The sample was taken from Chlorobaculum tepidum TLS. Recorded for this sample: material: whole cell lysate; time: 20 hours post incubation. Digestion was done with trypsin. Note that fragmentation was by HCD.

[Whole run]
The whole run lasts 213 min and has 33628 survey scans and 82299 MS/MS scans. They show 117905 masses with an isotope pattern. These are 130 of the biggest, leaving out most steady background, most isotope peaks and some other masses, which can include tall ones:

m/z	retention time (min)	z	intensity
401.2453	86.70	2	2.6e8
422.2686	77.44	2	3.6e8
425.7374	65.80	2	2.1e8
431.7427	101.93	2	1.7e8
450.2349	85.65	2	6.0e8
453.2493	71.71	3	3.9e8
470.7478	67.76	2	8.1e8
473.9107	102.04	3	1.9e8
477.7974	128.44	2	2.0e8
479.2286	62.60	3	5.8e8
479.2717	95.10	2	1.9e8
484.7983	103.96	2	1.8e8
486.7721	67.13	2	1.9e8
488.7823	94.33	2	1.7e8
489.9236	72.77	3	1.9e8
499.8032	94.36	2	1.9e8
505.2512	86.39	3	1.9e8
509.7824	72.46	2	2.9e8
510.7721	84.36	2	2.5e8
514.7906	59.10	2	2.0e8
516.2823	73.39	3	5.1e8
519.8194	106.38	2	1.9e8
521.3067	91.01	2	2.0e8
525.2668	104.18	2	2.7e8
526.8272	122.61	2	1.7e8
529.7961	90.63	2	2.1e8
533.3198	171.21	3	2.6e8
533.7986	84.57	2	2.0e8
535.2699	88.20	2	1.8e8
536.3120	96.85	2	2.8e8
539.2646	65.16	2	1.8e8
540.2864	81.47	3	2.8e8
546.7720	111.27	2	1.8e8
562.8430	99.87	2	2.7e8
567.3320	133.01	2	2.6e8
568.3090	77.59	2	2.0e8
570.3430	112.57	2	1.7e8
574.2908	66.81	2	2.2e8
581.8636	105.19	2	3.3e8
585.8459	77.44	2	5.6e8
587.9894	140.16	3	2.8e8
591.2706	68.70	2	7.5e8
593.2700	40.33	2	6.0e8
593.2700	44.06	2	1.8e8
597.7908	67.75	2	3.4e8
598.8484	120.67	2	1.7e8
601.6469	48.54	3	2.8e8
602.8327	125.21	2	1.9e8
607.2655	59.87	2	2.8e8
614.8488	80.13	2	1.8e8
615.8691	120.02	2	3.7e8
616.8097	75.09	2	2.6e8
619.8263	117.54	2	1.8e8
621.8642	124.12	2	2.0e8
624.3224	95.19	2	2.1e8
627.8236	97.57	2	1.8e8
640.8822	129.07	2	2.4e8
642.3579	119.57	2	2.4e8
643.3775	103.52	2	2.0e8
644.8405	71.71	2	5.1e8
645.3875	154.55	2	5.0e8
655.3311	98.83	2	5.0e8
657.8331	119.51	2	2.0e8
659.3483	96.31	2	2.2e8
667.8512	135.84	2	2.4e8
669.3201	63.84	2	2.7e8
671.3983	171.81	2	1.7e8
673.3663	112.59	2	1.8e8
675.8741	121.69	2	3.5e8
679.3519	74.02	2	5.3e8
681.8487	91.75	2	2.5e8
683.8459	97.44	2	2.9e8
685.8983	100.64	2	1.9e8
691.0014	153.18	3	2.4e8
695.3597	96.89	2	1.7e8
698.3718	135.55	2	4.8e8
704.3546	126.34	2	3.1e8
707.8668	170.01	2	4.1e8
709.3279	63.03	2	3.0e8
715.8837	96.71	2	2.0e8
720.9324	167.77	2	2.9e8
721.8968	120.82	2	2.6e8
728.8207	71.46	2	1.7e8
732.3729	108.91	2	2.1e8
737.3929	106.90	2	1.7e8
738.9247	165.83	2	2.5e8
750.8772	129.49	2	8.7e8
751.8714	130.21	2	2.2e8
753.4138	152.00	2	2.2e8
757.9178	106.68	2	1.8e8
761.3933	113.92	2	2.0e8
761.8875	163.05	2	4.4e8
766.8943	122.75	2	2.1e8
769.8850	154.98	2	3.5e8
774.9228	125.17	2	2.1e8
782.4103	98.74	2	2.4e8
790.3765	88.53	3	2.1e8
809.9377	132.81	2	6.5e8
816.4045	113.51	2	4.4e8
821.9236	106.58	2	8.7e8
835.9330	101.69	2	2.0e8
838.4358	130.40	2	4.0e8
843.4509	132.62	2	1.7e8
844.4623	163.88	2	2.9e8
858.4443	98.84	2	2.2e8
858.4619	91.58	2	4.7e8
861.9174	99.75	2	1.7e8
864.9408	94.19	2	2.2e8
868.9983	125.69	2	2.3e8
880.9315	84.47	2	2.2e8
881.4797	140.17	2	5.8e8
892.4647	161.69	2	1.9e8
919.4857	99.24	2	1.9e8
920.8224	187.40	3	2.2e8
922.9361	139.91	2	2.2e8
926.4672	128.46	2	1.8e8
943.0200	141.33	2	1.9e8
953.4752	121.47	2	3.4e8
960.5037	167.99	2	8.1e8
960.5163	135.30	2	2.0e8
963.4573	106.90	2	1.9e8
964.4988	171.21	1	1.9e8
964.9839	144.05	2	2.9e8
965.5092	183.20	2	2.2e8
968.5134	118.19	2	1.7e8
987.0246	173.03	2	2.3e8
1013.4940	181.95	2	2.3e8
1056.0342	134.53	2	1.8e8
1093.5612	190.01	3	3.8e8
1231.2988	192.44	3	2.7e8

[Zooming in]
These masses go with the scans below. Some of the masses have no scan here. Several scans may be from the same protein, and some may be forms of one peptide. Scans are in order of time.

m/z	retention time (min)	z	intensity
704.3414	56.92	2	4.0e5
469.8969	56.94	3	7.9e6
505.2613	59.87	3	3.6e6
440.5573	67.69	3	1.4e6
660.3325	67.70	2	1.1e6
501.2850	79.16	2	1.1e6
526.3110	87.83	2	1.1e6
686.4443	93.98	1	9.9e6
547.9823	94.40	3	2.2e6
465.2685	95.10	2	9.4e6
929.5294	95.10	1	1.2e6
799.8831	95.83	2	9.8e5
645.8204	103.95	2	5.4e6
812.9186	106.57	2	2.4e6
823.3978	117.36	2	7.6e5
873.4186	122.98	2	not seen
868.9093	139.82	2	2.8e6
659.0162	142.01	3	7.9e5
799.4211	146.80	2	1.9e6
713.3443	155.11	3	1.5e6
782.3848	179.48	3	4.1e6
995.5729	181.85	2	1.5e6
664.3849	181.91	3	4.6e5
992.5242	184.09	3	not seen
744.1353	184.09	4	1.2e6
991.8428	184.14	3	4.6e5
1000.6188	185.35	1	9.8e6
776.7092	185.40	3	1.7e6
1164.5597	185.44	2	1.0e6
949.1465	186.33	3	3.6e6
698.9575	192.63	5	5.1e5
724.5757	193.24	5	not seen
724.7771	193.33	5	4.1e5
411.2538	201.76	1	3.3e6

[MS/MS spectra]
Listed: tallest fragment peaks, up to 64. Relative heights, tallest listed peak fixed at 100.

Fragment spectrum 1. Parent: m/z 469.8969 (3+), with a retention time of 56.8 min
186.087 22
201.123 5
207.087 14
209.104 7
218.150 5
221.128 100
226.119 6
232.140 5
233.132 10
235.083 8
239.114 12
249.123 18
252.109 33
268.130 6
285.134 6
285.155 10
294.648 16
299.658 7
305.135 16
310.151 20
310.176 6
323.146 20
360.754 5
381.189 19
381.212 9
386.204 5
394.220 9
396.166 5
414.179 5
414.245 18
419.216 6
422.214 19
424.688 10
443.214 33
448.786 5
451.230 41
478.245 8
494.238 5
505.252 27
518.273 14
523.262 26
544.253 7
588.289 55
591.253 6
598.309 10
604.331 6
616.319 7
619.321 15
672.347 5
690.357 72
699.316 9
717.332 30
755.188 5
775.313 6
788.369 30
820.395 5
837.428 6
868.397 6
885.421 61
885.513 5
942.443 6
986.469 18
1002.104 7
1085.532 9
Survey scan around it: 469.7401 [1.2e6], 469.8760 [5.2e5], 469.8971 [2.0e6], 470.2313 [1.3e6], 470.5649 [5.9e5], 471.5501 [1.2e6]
Shortlist:
1. HNAVTPAEHFER, probability 99%
Protein: Nucleoside triphosphate pyrophosphohydrolase (mazG, Q8KAR9)
Assignments: 186.087: NA internal; 201.123: VT internal; 226.119: y3++; 235.083: b2-NH3; 252.109: b2; 285.134: HF internal; 285.155: NAV internal; 294.648: y4++; 305.135: b3-H2O; 323.146: b3; 386.204: NAVT internal; 394.220: a4; 396.166: EHF-H2O internal; 414.179: EHF internal; 422.214: b4; 443.214: y7++; 451.230: y3; 505.252: b5-H2O; 523.262: b5; 544.253: b10-NH3++; 588.289: y4; 699.316: y5-H2O; 717.332: y5; 788.369: y6; 820.395: b8; 868.397: y7-NH3; 885.421: y7; 986.469: y8; 1085.532: y9

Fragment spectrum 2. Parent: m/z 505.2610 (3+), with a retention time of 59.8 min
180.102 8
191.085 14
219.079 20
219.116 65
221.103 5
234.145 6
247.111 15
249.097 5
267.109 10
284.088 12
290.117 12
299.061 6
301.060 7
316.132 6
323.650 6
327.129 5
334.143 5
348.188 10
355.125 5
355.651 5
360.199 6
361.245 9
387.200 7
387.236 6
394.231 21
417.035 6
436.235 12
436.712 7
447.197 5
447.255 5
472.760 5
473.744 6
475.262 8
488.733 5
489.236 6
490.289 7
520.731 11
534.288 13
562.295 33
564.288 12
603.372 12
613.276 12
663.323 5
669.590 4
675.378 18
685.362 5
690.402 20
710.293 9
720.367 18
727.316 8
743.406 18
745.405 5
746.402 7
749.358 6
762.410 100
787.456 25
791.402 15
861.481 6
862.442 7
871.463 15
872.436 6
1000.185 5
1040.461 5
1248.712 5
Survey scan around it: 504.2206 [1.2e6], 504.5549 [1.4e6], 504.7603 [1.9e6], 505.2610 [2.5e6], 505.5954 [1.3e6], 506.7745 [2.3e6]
Shortlist:
1. M[Oxidation]KHEANPSIETLK, probability 99%
Protein: Nucleoside triphosphate pyrophosphohydrolase (mazG, Q8KAR9)
Assignments: 355.651: b6-NH3++; 361.245: y3; 394.231: y7++; 447.197: b8-H2O++; 490.289: y4; 603.372: y5; 613.276: b5; 663.323: b6-CH4SO; 690.402: y6; 710.293: b6-NH3; 727.316: b6; 787.456: y7
Likely co-fragmented peptide: M[Oxidation]AAWSVNSK, 2+, precursor 505.24. Ions: 219.079: b2; 234.145: y2; 290.117: b3; 348.188: y3; 447.255: y4; 534.288: y5; 720.367: y6; 791.402: y7; 862.442: y8

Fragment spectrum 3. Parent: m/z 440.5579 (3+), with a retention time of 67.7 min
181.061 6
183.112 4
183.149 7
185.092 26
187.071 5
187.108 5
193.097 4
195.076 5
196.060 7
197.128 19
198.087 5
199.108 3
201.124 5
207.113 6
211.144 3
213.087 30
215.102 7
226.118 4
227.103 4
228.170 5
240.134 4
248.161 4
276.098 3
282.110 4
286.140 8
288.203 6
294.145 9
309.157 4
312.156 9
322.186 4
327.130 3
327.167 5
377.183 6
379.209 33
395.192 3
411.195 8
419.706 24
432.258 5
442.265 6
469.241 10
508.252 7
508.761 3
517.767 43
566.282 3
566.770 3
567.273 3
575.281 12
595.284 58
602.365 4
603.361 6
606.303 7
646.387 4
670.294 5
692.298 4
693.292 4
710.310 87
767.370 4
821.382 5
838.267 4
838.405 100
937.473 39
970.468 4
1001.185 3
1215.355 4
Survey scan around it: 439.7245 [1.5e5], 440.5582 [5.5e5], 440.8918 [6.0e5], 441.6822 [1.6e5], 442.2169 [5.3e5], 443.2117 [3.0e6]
Shortlist:
1. AVDPVKDSEGFR, probability 99%
Protein: Ribosomal RNA small subunit methyltransferase A (rsmA, Q8KE87)
Assignments: 185.092: DP-CO internal; 187.071: EG internal; 187.108: VD-CO internal; 197.128: PV internal; 213.087: DP internal; 215.102: VD internal; 228.170: VK internal; 286.140: b3; 312.156: VDP internal; 322.186: y2; 379.209: y3; 411.195: y7-NH3++; 419.706: y7++; 469.241: y8++; 508.252: y4; 508.761: y9-H2O++; 517.767: y9++; 566.770: y10-NH3++; 567.273: y10-NH3++ isotope; 575.281: y10++; 595.284: y5; 692.298: y6-H2O; 710.310: y6; 821.382: y7-NH3; 838.405: y7; 937.473: y8

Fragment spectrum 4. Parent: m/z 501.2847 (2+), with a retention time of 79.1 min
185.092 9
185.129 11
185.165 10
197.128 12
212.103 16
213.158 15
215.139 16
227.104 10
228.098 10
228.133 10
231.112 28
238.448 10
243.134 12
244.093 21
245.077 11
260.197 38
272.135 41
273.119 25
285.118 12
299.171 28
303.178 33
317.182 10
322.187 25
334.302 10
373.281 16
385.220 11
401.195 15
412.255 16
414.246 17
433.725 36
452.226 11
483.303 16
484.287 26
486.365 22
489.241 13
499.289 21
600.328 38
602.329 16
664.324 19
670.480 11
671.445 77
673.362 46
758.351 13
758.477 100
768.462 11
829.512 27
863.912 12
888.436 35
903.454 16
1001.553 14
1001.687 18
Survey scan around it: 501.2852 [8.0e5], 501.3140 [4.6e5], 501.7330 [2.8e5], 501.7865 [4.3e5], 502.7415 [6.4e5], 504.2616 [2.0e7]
Shortlist:
1. GDASGQLLLK, probability 99%
Protein: Ribosomal RNA small subunit methyltransferase A (rsmA, Q8KE87)
Assignments: 244.093: b3; 260.197: y2; 273.119: SGQ internal; 299.171: GQL internal; 373.281: y3; 412.255: GQLL internal; 486.365: y4; 671.445: y6; 758.477: y7; 829.512: y8

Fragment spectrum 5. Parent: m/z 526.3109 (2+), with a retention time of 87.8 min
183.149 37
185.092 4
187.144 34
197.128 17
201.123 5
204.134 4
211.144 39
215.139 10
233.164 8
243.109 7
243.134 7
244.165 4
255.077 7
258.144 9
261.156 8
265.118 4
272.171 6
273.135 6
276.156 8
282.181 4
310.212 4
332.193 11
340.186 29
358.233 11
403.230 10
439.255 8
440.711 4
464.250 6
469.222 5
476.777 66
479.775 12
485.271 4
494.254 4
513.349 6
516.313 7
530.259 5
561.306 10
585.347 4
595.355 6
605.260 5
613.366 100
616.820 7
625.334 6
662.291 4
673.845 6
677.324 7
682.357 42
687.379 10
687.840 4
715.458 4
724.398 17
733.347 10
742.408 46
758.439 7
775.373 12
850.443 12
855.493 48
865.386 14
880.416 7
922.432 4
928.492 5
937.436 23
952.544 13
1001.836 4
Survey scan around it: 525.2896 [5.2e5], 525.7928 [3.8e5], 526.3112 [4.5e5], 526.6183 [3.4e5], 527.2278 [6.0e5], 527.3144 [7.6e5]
Shortlist:
1. VPLEPLAAGGK, probability 99%
Protein: Ribosomal RNA small subunit methyltransferase A (rsmA, Q8KE87)
Assignments: 183.149: PL-CO internal; 197.128: b2; 204.134: y2; 211.144: PL internal; 215.139: LE-CO internal; 243.134: LE internal; 261.156: y3; 282.181: PLA internal; 310.212: b3; 332.193: y4; 340.186: PLE internal; 403.230: y5; 439.255: b4; 476.777: y10++; 516.313: y6; 613.366: y7; 724.398: y8-H2O; 742.408: y8; 855.493: y9; 952.544: y10

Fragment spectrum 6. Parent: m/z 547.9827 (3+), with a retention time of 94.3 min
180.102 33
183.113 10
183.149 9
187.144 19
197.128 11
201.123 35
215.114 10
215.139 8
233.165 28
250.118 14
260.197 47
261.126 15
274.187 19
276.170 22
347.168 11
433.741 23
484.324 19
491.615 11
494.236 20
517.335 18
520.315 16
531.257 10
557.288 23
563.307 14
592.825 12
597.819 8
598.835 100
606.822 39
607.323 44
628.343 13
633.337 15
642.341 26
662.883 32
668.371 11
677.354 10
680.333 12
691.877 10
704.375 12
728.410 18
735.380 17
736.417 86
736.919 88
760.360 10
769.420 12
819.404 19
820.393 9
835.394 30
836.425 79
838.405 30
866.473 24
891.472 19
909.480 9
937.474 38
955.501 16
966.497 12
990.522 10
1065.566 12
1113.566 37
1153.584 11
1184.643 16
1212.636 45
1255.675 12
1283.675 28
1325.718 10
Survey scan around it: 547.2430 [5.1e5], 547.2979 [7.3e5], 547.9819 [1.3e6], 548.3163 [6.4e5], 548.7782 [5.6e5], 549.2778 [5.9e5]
Shortlist:
1. AVFKPRPDVDSAVIK, probability 99%
Protein: Ribosomal RNA small subunit methyltransferase A (rsmA, Q8KE87)
Assignments: 260.197: y2; 517.335: y5; 563.307: b10++; 597.819: b11-H2O++; 598.835: y11++; 606.822: b11++; 633.337: b12-H2O++; 642.341: b12++; 662.883: y12++; 680.333: PRPDVD internal; 691.877: b13++; 736.417: y13++; 736.919: y13++ isotope; 1184.643: a11; 1212.636: b11; 1255.675: a12; 1283.675: b12
Likely co-fragmented peptide: LM[Oxidation]TQLFGDR, 2+, precursor 548.78. Ions: 261.126: b2; 347.168: y3; 494.236: y4; 607.323: y5; 735.380: y6; 836.425: y7

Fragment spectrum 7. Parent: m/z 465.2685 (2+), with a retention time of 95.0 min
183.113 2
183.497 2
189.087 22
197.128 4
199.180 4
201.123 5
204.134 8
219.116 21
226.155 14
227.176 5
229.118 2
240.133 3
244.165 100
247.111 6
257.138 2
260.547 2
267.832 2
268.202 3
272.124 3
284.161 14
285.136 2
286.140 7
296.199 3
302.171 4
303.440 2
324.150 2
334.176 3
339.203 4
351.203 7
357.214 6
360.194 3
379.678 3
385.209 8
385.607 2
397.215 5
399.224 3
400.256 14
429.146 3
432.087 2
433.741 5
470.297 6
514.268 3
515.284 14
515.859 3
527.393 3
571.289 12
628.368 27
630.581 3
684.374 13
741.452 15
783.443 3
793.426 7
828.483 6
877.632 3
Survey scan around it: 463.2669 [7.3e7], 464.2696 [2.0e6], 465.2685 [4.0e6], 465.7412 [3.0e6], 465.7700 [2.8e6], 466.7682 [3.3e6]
Shortlist:
1. TSLLDGVPK, probability 99%
Protein: Nucleoside triphosphate pyrophosphohydrolase (mazG, Q8KAR9)
Assignments: 183.113: SL-H2O internal; 189.087: b2; 197.128: VP internal; 199.180: LL-CO internal; 201.123: SL internal; 226.155: y2-H2O; 227.176: LL internal; 229.118: LD internal; 244.165: y2; 272.124: DGV internal; 284.161: b3-H2O; 286.140: LDG internal; 302.171: b3; 385.209: LDGV internal; 399.224: LLDG internal; 400.256: y4; 515.284: y5; 628.368: y6; 741.452: y7; 828.483: y8
Likely co-fragmented peptide: M[Oxidation]VLGYFGK, 2+, precursor 465.74. Ions: 204.134: y2; 247.111: b2; 351.203: y3; 360.194: b3; 514.268: y4; 571.289: y5; 684.374: y6; 783.443: y7

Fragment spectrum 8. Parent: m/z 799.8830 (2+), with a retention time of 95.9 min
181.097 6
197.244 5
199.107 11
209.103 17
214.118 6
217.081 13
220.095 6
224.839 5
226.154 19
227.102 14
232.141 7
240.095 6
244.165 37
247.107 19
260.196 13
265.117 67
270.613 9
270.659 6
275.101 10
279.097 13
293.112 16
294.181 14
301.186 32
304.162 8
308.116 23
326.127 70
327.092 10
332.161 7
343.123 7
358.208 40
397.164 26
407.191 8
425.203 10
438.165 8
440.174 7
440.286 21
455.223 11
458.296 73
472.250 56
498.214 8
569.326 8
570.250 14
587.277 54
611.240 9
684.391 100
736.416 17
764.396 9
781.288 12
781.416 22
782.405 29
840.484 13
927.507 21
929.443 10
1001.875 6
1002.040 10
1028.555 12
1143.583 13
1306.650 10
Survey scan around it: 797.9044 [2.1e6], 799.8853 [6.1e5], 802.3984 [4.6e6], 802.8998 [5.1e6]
Shortlist:
1. EYYDTSGVPEPTLK, probability 99%
Protein: Ribosomal RNA small subunit methyltransferase A (rsmA, Q8KE87)
Assignments: 260.196: y2; 265.117: a2; 275.101: b2-H2O; 293.112: b2; 425.203: PEPT internal; 438.165: b3-H2O; 440.286: y4-H2O; 458.296: y4; 569.326: y5-H2O; 684.391: y6; 840.484: y8; 927.507: y9; 1028.555: y10; 1143.583: y11; 1306.650: y12

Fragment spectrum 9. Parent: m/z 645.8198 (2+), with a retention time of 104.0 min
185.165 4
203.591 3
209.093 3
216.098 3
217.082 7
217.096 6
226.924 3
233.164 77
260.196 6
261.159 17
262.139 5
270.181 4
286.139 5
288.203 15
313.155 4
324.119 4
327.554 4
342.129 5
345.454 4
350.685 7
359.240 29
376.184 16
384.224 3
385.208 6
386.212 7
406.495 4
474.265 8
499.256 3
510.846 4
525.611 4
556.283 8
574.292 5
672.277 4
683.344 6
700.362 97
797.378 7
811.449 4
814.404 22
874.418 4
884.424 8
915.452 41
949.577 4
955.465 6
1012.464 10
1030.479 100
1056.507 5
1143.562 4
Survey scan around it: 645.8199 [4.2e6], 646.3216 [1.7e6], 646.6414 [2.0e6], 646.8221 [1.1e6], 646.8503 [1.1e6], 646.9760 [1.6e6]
Shortlist:
1. FIDTNPEDALR, probability 99%
Protein: Nucleoside triphosphate pyrophosphohydrolase (mazG, Q8KAR9)
Assignments: 216.098: TN internal; 217.082: DT internal; 233.164: a2; 261.159: b2; 288.203: y2; 324.119: PED-H2O internal; 342.129: PED internal; 350.685: y6++; 359.240: y3; 376.184: b3; 474.265: y4; 700.362: y6; 797.378: y7-NH3; 814.404: y7; 915.452: y8; 1012.464: y9-H2O; 1030.479: y9; 1143.562: y10

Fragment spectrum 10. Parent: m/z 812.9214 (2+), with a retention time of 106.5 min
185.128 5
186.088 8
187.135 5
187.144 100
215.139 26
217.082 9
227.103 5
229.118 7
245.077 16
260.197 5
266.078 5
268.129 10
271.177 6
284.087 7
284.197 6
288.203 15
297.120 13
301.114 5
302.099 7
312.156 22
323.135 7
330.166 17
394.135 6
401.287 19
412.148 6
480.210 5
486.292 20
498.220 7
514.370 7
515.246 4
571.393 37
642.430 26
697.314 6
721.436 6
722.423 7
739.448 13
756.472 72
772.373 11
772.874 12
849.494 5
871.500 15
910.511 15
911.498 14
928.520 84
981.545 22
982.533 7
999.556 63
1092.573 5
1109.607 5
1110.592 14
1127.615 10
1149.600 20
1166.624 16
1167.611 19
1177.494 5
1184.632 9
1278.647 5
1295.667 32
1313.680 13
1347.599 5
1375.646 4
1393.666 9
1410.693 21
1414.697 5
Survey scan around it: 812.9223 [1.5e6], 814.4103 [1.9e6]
Shortlist: unassigned

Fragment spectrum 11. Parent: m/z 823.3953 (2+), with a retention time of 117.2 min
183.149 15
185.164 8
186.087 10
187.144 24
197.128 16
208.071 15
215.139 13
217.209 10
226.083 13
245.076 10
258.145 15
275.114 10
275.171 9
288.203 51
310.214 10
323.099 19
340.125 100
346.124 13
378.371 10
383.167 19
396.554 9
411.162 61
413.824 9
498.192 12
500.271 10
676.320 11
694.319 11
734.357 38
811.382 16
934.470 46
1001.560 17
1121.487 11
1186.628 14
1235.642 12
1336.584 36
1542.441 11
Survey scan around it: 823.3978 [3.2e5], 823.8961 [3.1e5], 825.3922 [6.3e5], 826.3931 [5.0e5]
Shortlist:
1. [Gln->pyro-Glu]-QNNASTISITDELEK, probability 90%
Protein: SHOCT domain-containing protein (CT1579, Q8KC47)
Assignments: 186.087: NA internal; 187.144: TI-CO internal; 197.128: TI-H2O internal; 208.071: b2-H2O; 215.139: TI internal; 226.083: b2; 245.076: DE internal; 258.145: y2-H2O; 323.099: b3-NH3; 340.125: b3; 346.124: TDE internal; 383.167: a4; 411.162: b4; 498.192: b5; 500.271: y4-H2O; 694.319: b7-H2O; 734.357: y6; 934.470: y8; 1235.642: y11

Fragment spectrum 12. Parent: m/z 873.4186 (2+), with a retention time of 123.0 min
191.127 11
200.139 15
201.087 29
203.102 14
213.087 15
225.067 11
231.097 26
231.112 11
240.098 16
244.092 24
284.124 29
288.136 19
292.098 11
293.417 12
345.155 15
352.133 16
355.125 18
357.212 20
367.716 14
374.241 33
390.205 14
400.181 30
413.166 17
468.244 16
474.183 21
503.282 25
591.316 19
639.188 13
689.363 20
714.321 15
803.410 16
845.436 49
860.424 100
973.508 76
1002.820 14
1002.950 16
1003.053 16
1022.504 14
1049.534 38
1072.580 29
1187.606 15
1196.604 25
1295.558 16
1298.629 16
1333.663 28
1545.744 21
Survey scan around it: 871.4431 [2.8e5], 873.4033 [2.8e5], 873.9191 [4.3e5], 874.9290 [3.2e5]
Shortlist:
1. AETEQDVLGNWENLK, probability 99%
Protein: Nucleoside triphosphate pyrophosphohydrolase (mazG, Q8KAR9)
Assignments: 201.087: b2; 203.102: ET-CO internal; 213.087: ET-H2O internal; 231.097: ET internal; 244.092: QD internal; 284.124: b3-H2O; 357.212: y3-NH3; 374.241: y3; 413.166: b4-H2O; 474.183: TEQD internal; 503.282: y4; 689.363: y5; 803.410: y6; 860.424: y7; 973.508: y8; 1072.580: y9; 1187.606: y10; 1298.629: y11-NH3; 1545.744: y13

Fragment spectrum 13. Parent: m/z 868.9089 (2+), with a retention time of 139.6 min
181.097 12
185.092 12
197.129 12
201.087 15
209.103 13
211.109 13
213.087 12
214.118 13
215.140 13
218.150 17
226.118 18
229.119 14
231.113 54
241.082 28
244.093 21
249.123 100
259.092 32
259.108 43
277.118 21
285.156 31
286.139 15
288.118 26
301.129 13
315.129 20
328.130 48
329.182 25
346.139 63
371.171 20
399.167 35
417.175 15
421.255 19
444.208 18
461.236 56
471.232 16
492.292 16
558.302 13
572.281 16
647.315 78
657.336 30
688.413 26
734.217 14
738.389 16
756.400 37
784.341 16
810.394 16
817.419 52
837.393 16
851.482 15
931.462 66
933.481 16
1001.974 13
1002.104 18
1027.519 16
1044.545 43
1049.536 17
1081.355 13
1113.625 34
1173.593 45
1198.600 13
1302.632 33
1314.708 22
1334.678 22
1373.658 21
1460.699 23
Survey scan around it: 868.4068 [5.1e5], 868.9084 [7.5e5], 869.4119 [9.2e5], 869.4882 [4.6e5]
Shortlist:
1. EFSAEELNGLWNEAK, probability 99%
Protein: Nucleoside triphosphate pyrophosphohydrolase (mazG, Q8KAR9)
Assignments: 201.087: AE internal; 218.150: y2; 241.082: EE-H2O internal; 244.093: NE internal; 249.123: a2; 259.092: EE internal; 259.108: b2-H2O; 277.118: b2; 285.156: LNG internal; 288.118: SAE internal; 301.129: WN internal; 315.129: NEA internal; 329.182: y3-H2O; 346.139: b3-H2O; 417.175: b4-H2O; 444.208: y4-NH3; 461.236: y4; 471.232: NGLW internal; 647.315: y5; 817.419: y7; 931.462: y8; 1027.519: y9-NH3; 1044.545: y9; 1173.593: y10; 1302.632: y11; 1373.658: y12; 1460.699: y13

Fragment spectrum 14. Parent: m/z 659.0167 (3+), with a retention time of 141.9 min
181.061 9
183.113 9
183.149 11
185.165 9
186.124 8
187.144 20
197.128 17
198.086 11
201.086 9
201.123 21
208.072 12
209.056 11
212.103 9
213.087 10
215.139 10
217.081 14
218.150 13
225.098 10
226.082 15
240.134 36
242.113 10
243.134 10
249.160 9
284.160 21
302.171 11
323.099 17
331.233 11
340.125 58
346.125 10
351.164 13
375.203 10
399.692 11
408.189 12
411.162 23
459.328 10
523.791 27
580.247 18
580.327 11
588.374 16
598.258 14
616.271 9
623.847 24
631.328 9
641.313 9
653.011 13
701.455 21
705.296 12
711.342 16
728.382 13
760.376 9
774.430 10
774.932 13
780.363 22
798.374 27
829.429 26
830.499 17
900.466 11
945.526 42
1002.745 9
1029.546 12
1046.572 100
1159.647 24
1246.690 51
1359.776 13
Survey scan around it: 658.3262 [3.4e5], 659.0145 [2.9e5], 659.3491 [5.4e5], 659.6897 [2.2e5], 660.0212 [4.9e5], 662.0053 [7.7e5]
Shortlist:
1. QNNASTISITDELEKLAK, probability 99%
Protein: SHOCT domain-containing protein (CT1579, Q8KC47)
Assignments: 187.144: TI-CO internal; 197.128: TI-H2O internal; 201.123: y2-NH3; 215.139: TI internal; 217.081: TD internal; 218.150: y2; 225.098: b2-H2O; 226.082: b2-NH3; 243.134: EL internal; 284.160: STI-H2O internal; 302.171: STI internal; 331.233: y3; 340.125: b3-NH3; 346.125: TDE internal; 411.162: b4-NH3; 459.328: y4; 523.791: y9++; 580.327: y10++; 588.374: y5; 598.258: b6-H2O; 616.271: b6; 623.847: y11++; 653.011: precursor-H2O+++; 701.455: y6; 711.342: b7-H2O; 774.430: y14++; 774.932: y14++ isotope; 798.374: b8-H2O; 830.499: y7; 945.526: y8; 1029.546: y9-NH3; 1046.572: y9; 1159.647: y10; 1246.690: y11; 1359.776: y12

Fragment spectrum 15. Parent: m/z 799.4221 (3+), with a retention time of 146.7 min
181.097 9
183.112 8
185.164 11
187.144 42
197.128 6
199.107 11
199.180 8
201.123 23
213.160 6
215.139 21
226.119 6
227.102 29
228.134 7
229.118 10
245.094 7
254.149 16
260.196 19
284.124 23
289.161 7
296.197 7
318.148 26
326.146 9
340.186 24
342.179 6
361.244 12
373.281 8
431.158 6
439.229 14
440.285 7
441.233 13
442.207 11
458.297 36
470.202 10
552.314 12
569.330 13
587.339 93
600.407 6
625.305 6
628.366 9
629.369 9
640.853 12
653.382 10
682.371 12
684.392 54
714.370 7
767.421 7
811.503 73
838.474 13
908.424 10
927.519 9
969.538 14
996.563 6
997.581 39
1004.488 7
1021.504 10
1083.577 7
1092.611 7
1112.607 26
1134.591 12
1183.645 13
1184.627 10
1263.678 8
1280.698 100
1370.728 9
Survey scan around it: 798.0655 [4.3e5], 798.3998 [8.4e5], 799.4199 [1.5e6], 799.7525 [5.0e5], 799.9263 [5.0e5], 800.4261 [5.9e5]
Shortlist:
1. TLLNNLKEYYDTSGVPEPTLK isolated at M+1, probability 85%
Protein: Ribosomal RNA small subunit methyltransferase A (rsmA, Q8KE87)
Assignments: 187.144: a2; 197.128: b2-H2O; 215.139: b2; 254.149: GVP internal; 260.196: y2; 342.179: LNN internal; 361.244: y3; 440.285: y4-H2O; 441.233: EPTL internal; 458.297: y4; 569.330: y5-H2O; 587.339: y5; 684.392: y6; 927.519: y9

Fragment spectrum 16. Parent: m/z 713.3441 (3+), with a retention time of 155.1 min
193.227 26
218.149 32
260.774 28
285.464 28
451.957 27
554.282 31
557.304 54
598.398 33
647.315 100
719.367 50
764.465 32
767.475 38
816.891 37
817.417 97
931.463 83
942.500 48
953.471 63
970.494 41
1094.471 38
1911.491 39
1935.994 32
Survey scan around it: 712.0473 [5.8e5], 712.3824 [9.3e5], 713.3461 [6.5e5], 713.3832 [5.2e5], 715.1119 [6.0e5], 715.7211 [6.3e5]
Against scan 13, this peptide measures about 401.21 Da heavier. Recurring here: that scan's y2, y5, y7 and y8.
Shortlist:
1. SWKEFSAEELNGLWNEAK, probability 90%
Protein: Nucleoside triphosphate pyrophosphohydrolase (mazG, Q8KAR9)
Assignments: 218.149: y2; 647.315: y5; 817.417: y7; 931.463: y8; 1094.471: b9

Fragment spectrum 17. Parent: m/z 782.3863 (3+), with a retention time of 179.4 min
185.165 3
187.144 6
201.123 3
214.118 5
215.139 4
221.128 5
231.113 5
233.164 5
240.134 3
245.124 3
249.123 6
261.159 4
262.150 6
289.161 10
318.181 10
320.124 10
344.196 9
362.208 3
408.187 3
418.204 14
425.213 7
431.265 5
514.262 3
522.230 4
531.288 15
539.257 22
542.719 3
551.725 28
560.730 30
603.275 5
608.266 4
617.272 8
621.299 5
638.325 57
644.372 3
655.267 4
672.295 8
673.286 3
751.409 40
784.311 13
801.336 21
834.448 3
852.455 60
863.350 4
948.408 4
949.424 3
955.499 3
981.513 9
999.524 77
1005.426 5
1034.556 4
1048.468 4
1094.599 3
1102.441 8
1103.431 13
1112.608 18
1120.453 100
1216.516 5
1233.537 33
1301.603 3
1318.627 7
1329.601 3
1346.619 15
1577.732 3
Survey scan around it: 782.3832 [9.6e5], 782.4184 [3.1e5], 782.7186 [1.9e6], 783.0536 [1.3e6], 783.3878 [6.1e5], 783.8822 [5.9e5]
Shortlist:
1. QEREEEFGDLLFTIVNYSR, probability 99%
Protein: Nucleoside triphosphate pyrophosphohydrolase (mazG, Q8KAR9)
Assignments: 187.144: TI-CO internal; 214.118: VN internal; 215.139: TI internal; 221.128: FT-CO internal; 231.113: FT-H2O internal; 233.164: LF-CO internal; 245.124: y2-NH3; 249.123: FT internal; 261.159: LF internal; 262.150: y2; 320.124: FGD internal; 344.196: LFT-H2O internal; 362.208: LFT internal; 408.187: y3-NH3; 425.213: y3; 522.230: y4-NH3; 539.257: y4; 551.725: b9-H2O++; 560.730: b9++; 608.266: b10-H2O++; 617.272: b10++; 621.299: y5-NH3; 638.325: y5; 655.267: b5-NH3; 672.295: b5; 751.409: y6; 784.311: b6-NH3; 801.336: b6; 834.448: y7-H2O; 852.455: y7; 948.408: b7; 981.513: y8-H2O; 999.524: y8; 1005.426: b8; 1094.599: y9-H2O; 1102.441: b9-H2O; 1103.431: b9-NH3; 1112.608: y9; 1120.453: b9; 1216.516: b10-NH3; 1233.537: b10; 1318.627: a11; 1329.601: b11-NH3; 1346.619: b11

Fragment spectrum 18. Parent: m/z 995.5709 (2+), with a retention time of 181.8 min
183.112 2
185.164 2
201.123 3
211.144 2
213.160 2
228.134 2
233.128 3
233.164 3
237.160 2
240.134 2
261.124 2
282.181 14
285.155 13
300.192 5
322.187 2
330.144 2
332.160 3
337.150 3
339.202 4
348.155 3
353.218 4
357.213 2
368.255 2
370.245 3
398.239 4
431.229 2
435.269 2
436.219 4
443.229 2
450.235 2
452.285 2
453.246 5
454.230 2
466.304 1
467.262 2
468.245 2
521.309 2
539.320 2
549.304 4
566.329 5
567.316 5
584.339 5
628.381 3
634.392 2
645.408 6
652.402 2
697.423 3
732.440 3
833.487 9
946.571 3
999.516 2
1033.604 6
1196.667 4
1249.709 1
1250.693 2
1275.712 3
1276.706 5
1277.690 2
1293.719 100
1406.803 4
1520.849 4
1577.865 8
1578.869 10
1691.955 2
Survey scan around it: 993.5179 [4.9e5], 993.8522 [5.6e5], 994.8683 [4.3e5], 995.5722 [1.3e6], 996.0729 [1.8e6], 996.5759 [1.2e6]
Shortlist:
1. LSVLGNIPYSITSPILFR, probability 99%
Protein: Ribosomal RNA small subunit methyltransferase A (rsmA, Q8KE87)
Assignments: 183.112: b2-H2O; 185.164: VL-CO internal; 201.123: b2; 211.144: IP internal; 213.160: VL internal; 228.134: NI internal; 233.128: PY-CO internal; 261.124: PY internal; 282.181: b3-H2O; 285.155: LGN internal; 300.192: b3; 322.187: y2; 330.144: PYS-H2O internal; 348.155: PYS internal; 357.213: SVLG internal; 398.239: LGNI internal; 435.269: y3; 452.285: b5-H2O; 566.329: b6-H2O; 567.316: b6-NH3; 584.339: b6; 628.381: y5-NH3; 645.408: y5; 697.423: b7; 732.440: y6; 833.487: y7; 946.571: y8; 1033.604: y9; 1196.667: y10; 1275.712: y11-H2O; 1276.706: y11-H2O isotope; 1293.719: y11; 1406.803: y12; 1520.849: y13; 1577.865: y14; 1578.869: y14 isotope

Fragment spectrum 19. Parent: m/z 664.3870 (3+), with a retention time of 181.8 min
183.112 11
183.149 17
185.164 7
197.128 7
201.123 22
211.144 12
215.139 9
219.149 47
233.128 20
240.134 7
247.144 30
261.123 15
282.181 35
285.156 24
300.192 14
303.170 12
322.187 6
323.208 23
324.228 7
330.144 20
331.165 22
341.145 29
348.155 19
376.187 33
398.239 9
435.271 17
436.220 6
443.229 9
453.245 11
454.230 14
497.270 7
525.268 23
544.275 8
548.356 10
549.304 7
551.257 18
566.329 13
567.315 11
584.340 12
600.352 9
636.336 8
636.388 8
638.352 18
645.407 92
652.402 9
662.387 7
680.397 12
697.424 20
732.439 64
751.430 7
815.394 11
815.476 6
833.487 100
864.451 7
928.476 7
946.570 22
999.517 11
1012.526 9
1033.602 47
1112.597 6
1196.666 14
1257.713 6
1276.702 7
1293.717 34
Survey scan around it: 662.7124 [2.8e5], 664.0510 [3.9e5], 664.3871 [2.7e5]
Shortlist:
1. LSVLGNIPYSITSPILFR isolated at M+1, probability 99%
Protein: Ribosomal RNA small subunit methyltransferase A (rsmA, Q8KE87)
Assignments: 183.112: b2-H2O; 183.149: IP-CO internal; 197.128: IT-H2O internal; 201.123: b2; 211.144: IP internal; 215.139: IT internal; 233.128: PY-CO internal; 261.123: PY internal; 282.181: b3-H2O; 285.156: LGN internal; 300.192: b3; 322.187: y2; 323.208: y5++; 324.228: PIL internal; 330.144: PYS-H2O internal; 348.155: PYS internal; 398.239: LGNI internal; 435.271: y3; 548.356: y4; 566.329: b6-H2O; 567.315: b6-NH3; 584.340: b6; 638.352: y11-H2O++; 645.407: y5; 680.397: b7-NH3; 697.424: b7; 732.439: y6; 815.476: y7-H2O; 833.487: y7; 946.570: y8; 1033.602: y9; 1196.666: y10; 1276.702: y11-NH3; 1293.717: y11

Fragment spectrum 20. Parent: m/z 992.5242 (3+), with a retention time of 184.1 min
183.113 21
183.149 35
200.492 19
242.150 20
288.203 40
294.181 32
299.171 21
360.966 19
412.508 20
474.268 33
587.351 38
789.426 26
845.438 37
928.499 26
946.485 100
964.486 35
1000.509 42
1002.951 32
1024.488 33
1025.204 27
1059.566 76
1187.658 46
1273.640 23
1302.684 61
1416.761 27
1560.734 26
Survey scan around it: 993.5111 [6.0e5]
Shortlist:
1. KVAGIGFDWPSDEGVLDKLTEEIGELR isolated at M+2, probability 90%
Protein: Nucleoside triphosphate pyrophosphohydrolase (mazG, Q8KAR9)
Assignments: 242.150: AGI internal; 288.203: y2; 294.181: y5++; 299.171: AGIG internal; 474.268: y4; 587.351: y5; 845.438: y7; 946.485: y8; 1000.509: y18++; 1059.566: y9; 1187.658: y10; 1302.684: y11

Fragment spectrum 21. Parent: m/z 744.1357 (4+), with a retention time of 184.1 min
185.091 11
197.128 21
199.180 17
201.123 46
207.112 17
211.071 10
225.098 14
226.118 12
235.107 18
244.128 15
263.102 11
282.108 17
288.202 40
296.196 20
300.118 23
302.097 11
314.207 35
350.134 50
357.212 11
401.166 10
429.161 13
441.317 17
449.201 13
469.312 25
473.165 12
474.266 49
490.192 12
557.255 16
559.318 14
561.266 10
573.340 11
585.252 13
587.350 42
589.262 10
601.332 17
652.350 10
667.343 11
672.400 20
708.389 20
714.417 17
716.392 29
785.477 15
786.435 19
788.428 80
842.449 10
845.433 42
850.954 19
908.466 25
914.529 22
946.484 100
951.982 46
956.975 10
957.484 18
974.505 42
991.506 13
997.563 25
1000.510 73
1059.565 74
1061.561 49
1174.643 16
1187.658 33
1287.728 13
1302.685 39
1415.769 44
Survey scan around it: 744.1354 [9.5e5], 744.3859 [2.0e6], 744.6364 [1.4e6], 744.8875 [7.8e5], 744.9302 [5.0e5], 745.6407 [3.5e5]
Shortlist:
1. KVAGIGFDWPSDEGVLDKLTEEIGELR, probability 99%
Protein: Nucleoside triphosphate pyrophosphohydrolase (mazG, Q8KAR9)
Assignments: 185.091: PS internal; 235.107: FD-CO internal; 244.128: DK internal; 263.102: FD internal; 282.108: PSD-H2O internal; 288.202: y2; 300.118: PSD internal; 302.097: DEG internal; 357.212: LDK internal; 401.166: DEGV internal; 429.161: PSDE internal; 441.317: a5; 469.312: b5; 474.266: y4; 585.252: PSDEGV internal; 587.350: y5; 667.343: y18+++; 708.389: y12++; 716.392: y6; 786.435: y14++; 788.428: b8; 845.433: y7; 850.954: y15++; 908.466: y16++; 946.484: y8; 951.982: y17++; 957.484: b9-NH3; 974.505: b9; 991.506: y18-H2O++; 1000.510: y18++; 1059.565: y9; 1187.658: y10; 1302.685: y11; 1415.769: y12
Likely co-fragmented peptide: TVLIM[Oxidation]ELINNIAK, 2+, precursor 744.43. Ions: 201.123: b2; 314.207: b3; 559.318: y5; 672.400: y6; 914.529: y8; 1061.561: y9; 1174.643: y10; 1287.728: y11

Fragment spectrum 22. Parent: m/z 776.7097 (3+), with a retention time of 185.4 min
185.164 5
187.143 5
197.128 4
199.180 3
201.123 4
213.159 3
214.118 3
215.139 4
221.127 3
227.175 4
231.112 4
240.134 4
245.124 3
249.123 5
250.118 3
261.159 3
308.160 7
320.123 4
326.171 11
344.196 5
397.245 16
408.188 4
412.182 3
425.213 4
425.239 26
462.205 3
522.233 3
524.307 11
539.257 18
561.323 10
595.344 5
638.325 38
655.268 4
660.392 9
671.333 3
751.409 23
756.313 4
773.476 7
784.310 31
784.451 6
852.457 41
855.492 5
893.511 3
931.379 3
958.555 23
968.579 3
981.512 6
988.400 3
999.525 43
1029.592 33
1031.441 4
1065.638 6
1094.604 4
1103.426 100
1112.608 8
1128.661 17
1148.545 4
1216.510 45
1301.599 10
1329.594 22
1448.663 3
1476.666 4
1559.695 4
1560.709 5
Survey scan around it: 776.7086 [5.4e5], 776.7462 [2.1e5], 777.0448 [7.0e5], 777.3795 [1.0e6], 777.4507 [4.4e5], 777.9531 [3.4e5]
Against scan 17, the neutral mass is about 17.03 Da lighter. Recurring here: that scan's y3, y4, y5, y6, y7, y8 and y9. Moved by the same mass: that scan's b5 to 655.268, b6 to 784.310, b7 to 931.379, b8 to 988.400, b9 to 1103.426.
Shortlist:
1. [Gln->pyro-Glu]-QEREEEFGDLLFTIVNYSR, probability 99%
Protein: Nucleoside triphosphate pyrophosphohydrolase (mazG, Q8KAR9)
Assignments: 185.164: IV-CO internal; 187.143: TI-CO internal; 197.128: TI-H2O internal; 199.180: LL-CO internal; 213.159: IV internal; 214.118: VN internal; 215.139: TI internal; 221.127: FT-CO internal; 227.175: LL internal; 231.112: FT-H2O internal; 245.124: y2-NH3; 249.123: FT internal; 261.159: LF internal; 320.123: FGD internal; 408.188: y3-NH3; 425.213: y3; 522.233: y4-NH3; 539.257: y4; 638.325: y5; 655.268: b5; 751.409: y6; 756.313: a6; 784.310: b6; 852.457: y7; 931.379: b7; 981.512: y8-H2O; 988.400: b8; 999.525: y8; 1094.604: y9-H2O; 1103.426: b9; 1112.608: y9; 1216.510: b10; 1301.599: a11; 1329.594: b11; 1448.663: a12; 1476.666: b12; 1559.695: b13-H2O; 1560.709: b13-H2O isotope

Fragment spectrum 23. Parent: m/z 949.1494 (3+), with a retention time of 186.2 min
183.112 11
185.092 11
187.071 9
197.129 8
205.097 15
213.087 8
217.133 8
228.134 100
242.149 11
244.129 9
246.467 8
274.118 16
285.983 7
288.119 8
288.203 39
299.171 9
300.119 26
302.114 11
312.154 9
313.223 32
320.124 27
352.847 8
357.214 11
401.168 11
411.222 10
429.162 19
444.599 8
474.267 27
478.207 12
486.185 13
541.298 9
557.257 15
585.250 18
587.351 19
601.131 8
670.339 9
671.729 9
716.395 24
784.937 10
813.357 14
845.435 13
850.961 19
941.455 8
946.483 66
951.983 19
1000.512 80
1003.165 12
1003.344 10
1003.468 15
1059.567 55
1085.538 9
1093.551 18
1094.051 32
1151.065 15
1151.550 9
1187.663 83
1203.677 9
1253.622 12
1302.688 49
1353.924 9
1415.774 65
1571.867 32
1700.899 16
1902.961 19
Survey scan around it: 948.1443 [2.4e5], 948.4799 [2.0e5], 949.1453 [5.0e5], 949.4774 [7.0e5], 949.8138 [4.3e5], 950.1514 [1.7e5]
Relative to scan 21, this peptide measures about 128.09 Da lighter. Shared peaks include that scan's y8, y9, y10, y11, y12, y15++, y17++ and y18++.
Shortlist:
1. VAGIGFDWPSDEGVLDKLTEEIGELR, probability 99%
Protein: Nucleoside triphosphate pyrophosphohydrolase (mazG, Q8KAR9)
Assignments: 185.092: PS internal; 187.071: EG internal; 205.097: GF internal; 228.134: b3; 242.149: AGI internal; 244.129: DK internal; 274.118: DW-CO internal; 288.203: y2; 299.171: AGIG internal; 300.119: PSD internal; 302.114: DW internal; 320.124: GFD internal; 357.214: LDK internal; 401.168: DEGV internal; 429.162: PSDE internal; 474.267: y4; 486.185: PSDEG internal; 585.250: PSDEGV internal; 587.351: y5; 716.395: y6; 845.435: y7; 850.961: y15++; 946.483: y8; 951.983: y17++; 1000.512: y18++; 1059.567: y9; 1093.551: y19++; 1094.051: y19++ isotope; 1151.065: y20++; 1187.663: y10; 1302.688: y11; 1415.774: y12; 1571.867: y14; 1700.899: y15; 1902.961: y17

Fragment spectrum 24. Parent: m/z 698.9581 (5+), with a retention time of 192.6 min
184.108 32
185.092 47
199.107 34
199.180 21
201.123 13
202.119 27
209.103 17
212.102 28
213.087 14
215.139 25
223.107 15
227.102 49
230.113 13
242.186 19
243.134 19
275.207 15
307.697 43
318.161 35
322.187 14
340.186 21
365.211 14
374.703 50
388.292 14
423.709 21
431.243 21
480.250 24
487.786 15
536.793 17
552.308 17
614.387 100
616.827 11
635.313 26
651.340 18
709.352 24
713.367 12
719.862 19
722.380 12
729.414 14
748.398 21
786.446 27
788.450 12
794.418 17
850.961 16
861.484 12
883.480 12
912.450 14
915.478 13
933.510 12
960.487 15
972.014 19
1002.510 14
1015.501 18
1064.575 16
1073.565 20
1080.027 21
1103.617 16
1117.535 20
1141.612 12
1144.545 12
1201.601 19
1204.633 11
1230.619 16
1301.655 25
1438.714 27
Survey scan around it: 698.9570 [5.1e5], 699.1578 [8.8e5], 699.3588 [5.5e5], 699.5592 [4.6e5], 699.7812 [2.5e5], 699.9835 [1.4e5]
Shortlist:
1. QTPESLAHLLLEESYELVHAIDTGDDPELKK, probability 90%
Protein: Nucleoside triphosphate pyrophosphohydrolase (mazG, Q8KAR9)
Assignments: 199.107: TP internal; 201.123: SL internal; 202.119: a2; 209.103: AH internal; 212.102: b2-H2O; 213.087: b2-NH3; 227.102: PE internal; 230.113: b2; 242.186: LK internal; 243.134: LE internal; 275.207: y2; 307.697: y5++; 322.187: LAH internal; 340.186: PEL internal; 365.211: y6++; 388.292: y3; 423.709: b8-H2O++; 536.793: b10-H2O++; 614.387: y5; 635.313: PESLAH internal; 709.352: b7-H2O; 719.862: y13++; 722.380: b13-H2O++; 729.414: y6; 1002.510: y9; 1015.501: y18++; 1073.565: b10-NH3; 1080.027: y19++; 1117.535: y10; 1144.545: y20++; 1230.619: y11; 1301.655: y12; 1438.714: y13
Likely co-fragmented peptide: ITELQHASALWTVVLEISVLM[Oxidation]AHFPSKDIAR, 5+, precursor 699.18. Ions: 215.139: b2; 786.446: y7; 933.510: y8; 1064.575: b10; 1141.612: y10

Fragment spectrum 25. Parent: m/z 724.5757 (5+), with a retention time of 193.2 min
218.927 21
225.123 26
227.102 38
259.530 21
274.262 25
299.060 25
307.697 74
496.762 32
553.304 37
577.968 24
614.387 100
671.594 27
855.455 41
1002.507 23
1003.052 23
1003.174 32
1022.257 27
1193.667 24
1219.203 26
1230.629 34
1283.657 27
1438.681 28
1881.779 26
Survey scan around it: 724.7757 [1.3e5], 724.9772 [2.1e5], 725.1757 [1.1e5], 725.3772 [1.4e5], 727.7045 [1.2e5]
Compared with scan 24, this peptide measures about 128.09 Da heavier. Shared peaks include that scan's y5, y5++, y9 and y11.
Shortlist:
1. KQTPESLAHLLLEESYELVHAIDTGDDPELKK, probability 60%
Protein: Nucleoside triphosphate pyrophosphohydrolase (mazG, Q8KAR9), if the peptide is right
Assignments: 227.102: PE internal; 307.697: y5++; 496.762: b9++; 553.304: b10++; 614.387: y5; 855.455: b8; 1002.507: y9; 1230.629: y11; 1283.657: y12-H2O

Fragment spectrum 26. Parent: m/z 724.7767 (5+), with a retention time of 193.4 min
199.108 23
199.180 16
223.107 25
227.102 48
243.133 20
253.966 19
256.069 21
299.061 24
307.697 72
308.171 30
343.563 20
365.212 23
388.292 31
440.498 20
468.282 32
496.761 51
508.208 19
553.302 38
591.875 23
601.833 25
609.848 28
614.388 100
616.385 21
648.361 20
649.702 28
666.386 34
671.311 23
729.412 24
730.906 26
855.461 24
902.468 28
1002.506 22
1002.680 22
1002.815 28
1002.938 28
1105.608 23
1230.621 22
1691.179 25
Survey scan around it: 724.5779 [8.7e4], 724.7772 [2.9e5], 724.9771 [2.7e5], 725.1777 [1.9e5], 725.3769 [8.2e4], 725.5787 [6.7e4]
Shortlist:
1. KQTPESLAHLLLEESYELVHAIDTGDDPELKK isolated at M+1, probability 90%
Protein: Nucleoside triphosphate pyrophosphohydrolase (mazG, Q8KAR9)
Assignments: 199.108: TP internal; 227.102: PE internal; 243.133: LE internal; 307.697: y5++; 308.171: VHA internal; 365.212: y6++; 388.292: y3; 468.282: PELK internal; 496.761: b9++; 553.302: b10++; 609.848: b11++; 614.388: y5; 666.386: b12++; 729.412: y6; 730.906: b13++; 855.461: b8; 1002.506: y9; 1105.608: b10; 1230.621: y11

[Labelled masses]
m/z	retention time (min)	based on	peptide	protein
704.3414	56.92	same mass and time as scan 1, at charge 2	HNAVTPAEHFER	mazG
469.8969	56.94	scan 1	HNAVTPAEHFER	mazG
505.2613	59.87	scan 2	M[Oxidation]KHEANPSIETLK	mazG
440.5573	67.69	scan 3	AVDPVKDSEGFR	rsmA
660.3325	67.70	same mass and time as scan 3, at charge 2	AVDPVKDSEGFR	rsmA
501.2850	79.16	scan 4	GDASGQLLLK	rsmA
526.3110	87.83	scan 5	VPLEPLAAGGK	rsmA
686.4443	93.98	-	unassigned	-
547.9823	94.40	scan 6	AVFKPRPDVDSAVIK	rsmA
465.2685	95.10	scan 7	TSLLDGVPK	mazG
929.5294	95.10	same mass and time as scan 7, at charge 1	TSLLDGVPK	mazG
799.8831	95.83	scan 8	EYYDTSGVPEPTLK	rsmA
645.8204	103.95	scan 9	FIDTNPEDALR	mazG
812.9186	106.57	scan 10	unassigned	-
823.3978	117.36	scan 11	[Gln->pyro-Glu]-QNNASTISITDELEK	SHOCT domain-containing protein (Q8KC47)
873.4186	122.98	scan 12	AETEQDVLGNWENLK	mazG
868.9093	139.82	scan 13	EFSAEELNGLWNEAK	mazG
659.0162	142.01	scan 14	QNNASTISITDELEKLAK	SHOCT domain-containing protein (Q8KC47)
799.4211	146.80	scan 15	TLLNNLKEYYDTSGVPEPTLK isolated at M+1	rsmA
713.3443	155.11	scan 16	SWKEFSAEELNGLWNEAK	mazG
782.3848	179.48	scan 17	QEREEEFGDLLFTIVNYSR	mazG
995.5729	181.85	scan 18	LSVLGNIPYSITSPILFR	rsmA
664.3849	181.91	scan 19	LSVLGNIPYSITSPILFR isolated at M+1	rsmA
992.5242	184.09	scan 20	KVAGIGFDWPSDEGVLDKLTEEIGELR isolated at M+2	mazG
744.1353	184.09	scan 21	KVAGIGFDWPSDEGVLDKLTEEIGELR	mazG
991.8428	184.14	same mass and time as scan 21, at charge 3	KVAGIGFDWPSDEGVLDKLTEEIGELR	mazG
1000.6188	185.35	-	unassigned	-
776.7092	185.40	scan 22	[Gln->pyro-Glu]-QEREEEFGDLLFTIVNYSR	mazG
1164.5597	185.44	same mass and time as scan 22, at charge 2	[Gln->pyro-Glu]-QEREEEFGDLLFTIVNYSR	mazG
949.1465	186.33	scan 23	VAGIGFDWPSDEGVLDKLTEEIGELR	mazG
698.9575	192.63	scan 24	QTPESLAHLLLEESYELVHAIDTGDDPELKK	mazG
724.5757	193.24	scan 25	KQTPESLAHLLLEESYELVHAIDTGDDPELKK (uncertain)	mazG, if the peptide is right
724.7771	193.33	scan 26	KQTPESLAHLLLEESYELVHAIDTGDDPELKK isolated at M+1	mazG
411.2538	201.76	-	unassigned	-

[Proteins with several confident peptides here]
- Scans 1, 2, 7, 9, 12, 13, 16, 17, 20, 21, 22, 23, 24 and 26: 12 peptides of Nucleoside triphosphate pyrophosphohydrolase (mazG, Q8KAR9). These scans cover residues 1-13, 19-30, 47-78, 126-140, 146-154, 168-194, 200-229 and 252-269 of its 272 residues. Scan 25 may belong here too.
- Scans 3, 4, 5, 6, 8, 15, 18 and 19: 7 peptides of Ribosomal RNA small subunit methyltransferase A (rsmA, Q8KE87). These scans cover residues 94-122, 176-190, 195-206, 219-239 and 263-272 of its 275 residues.
- Scans 11 and 14: 2 peptides of SHOCT domain-containing protein (CT1579, Q8KC47). These scans cover residues 78-95 of its 117 residues.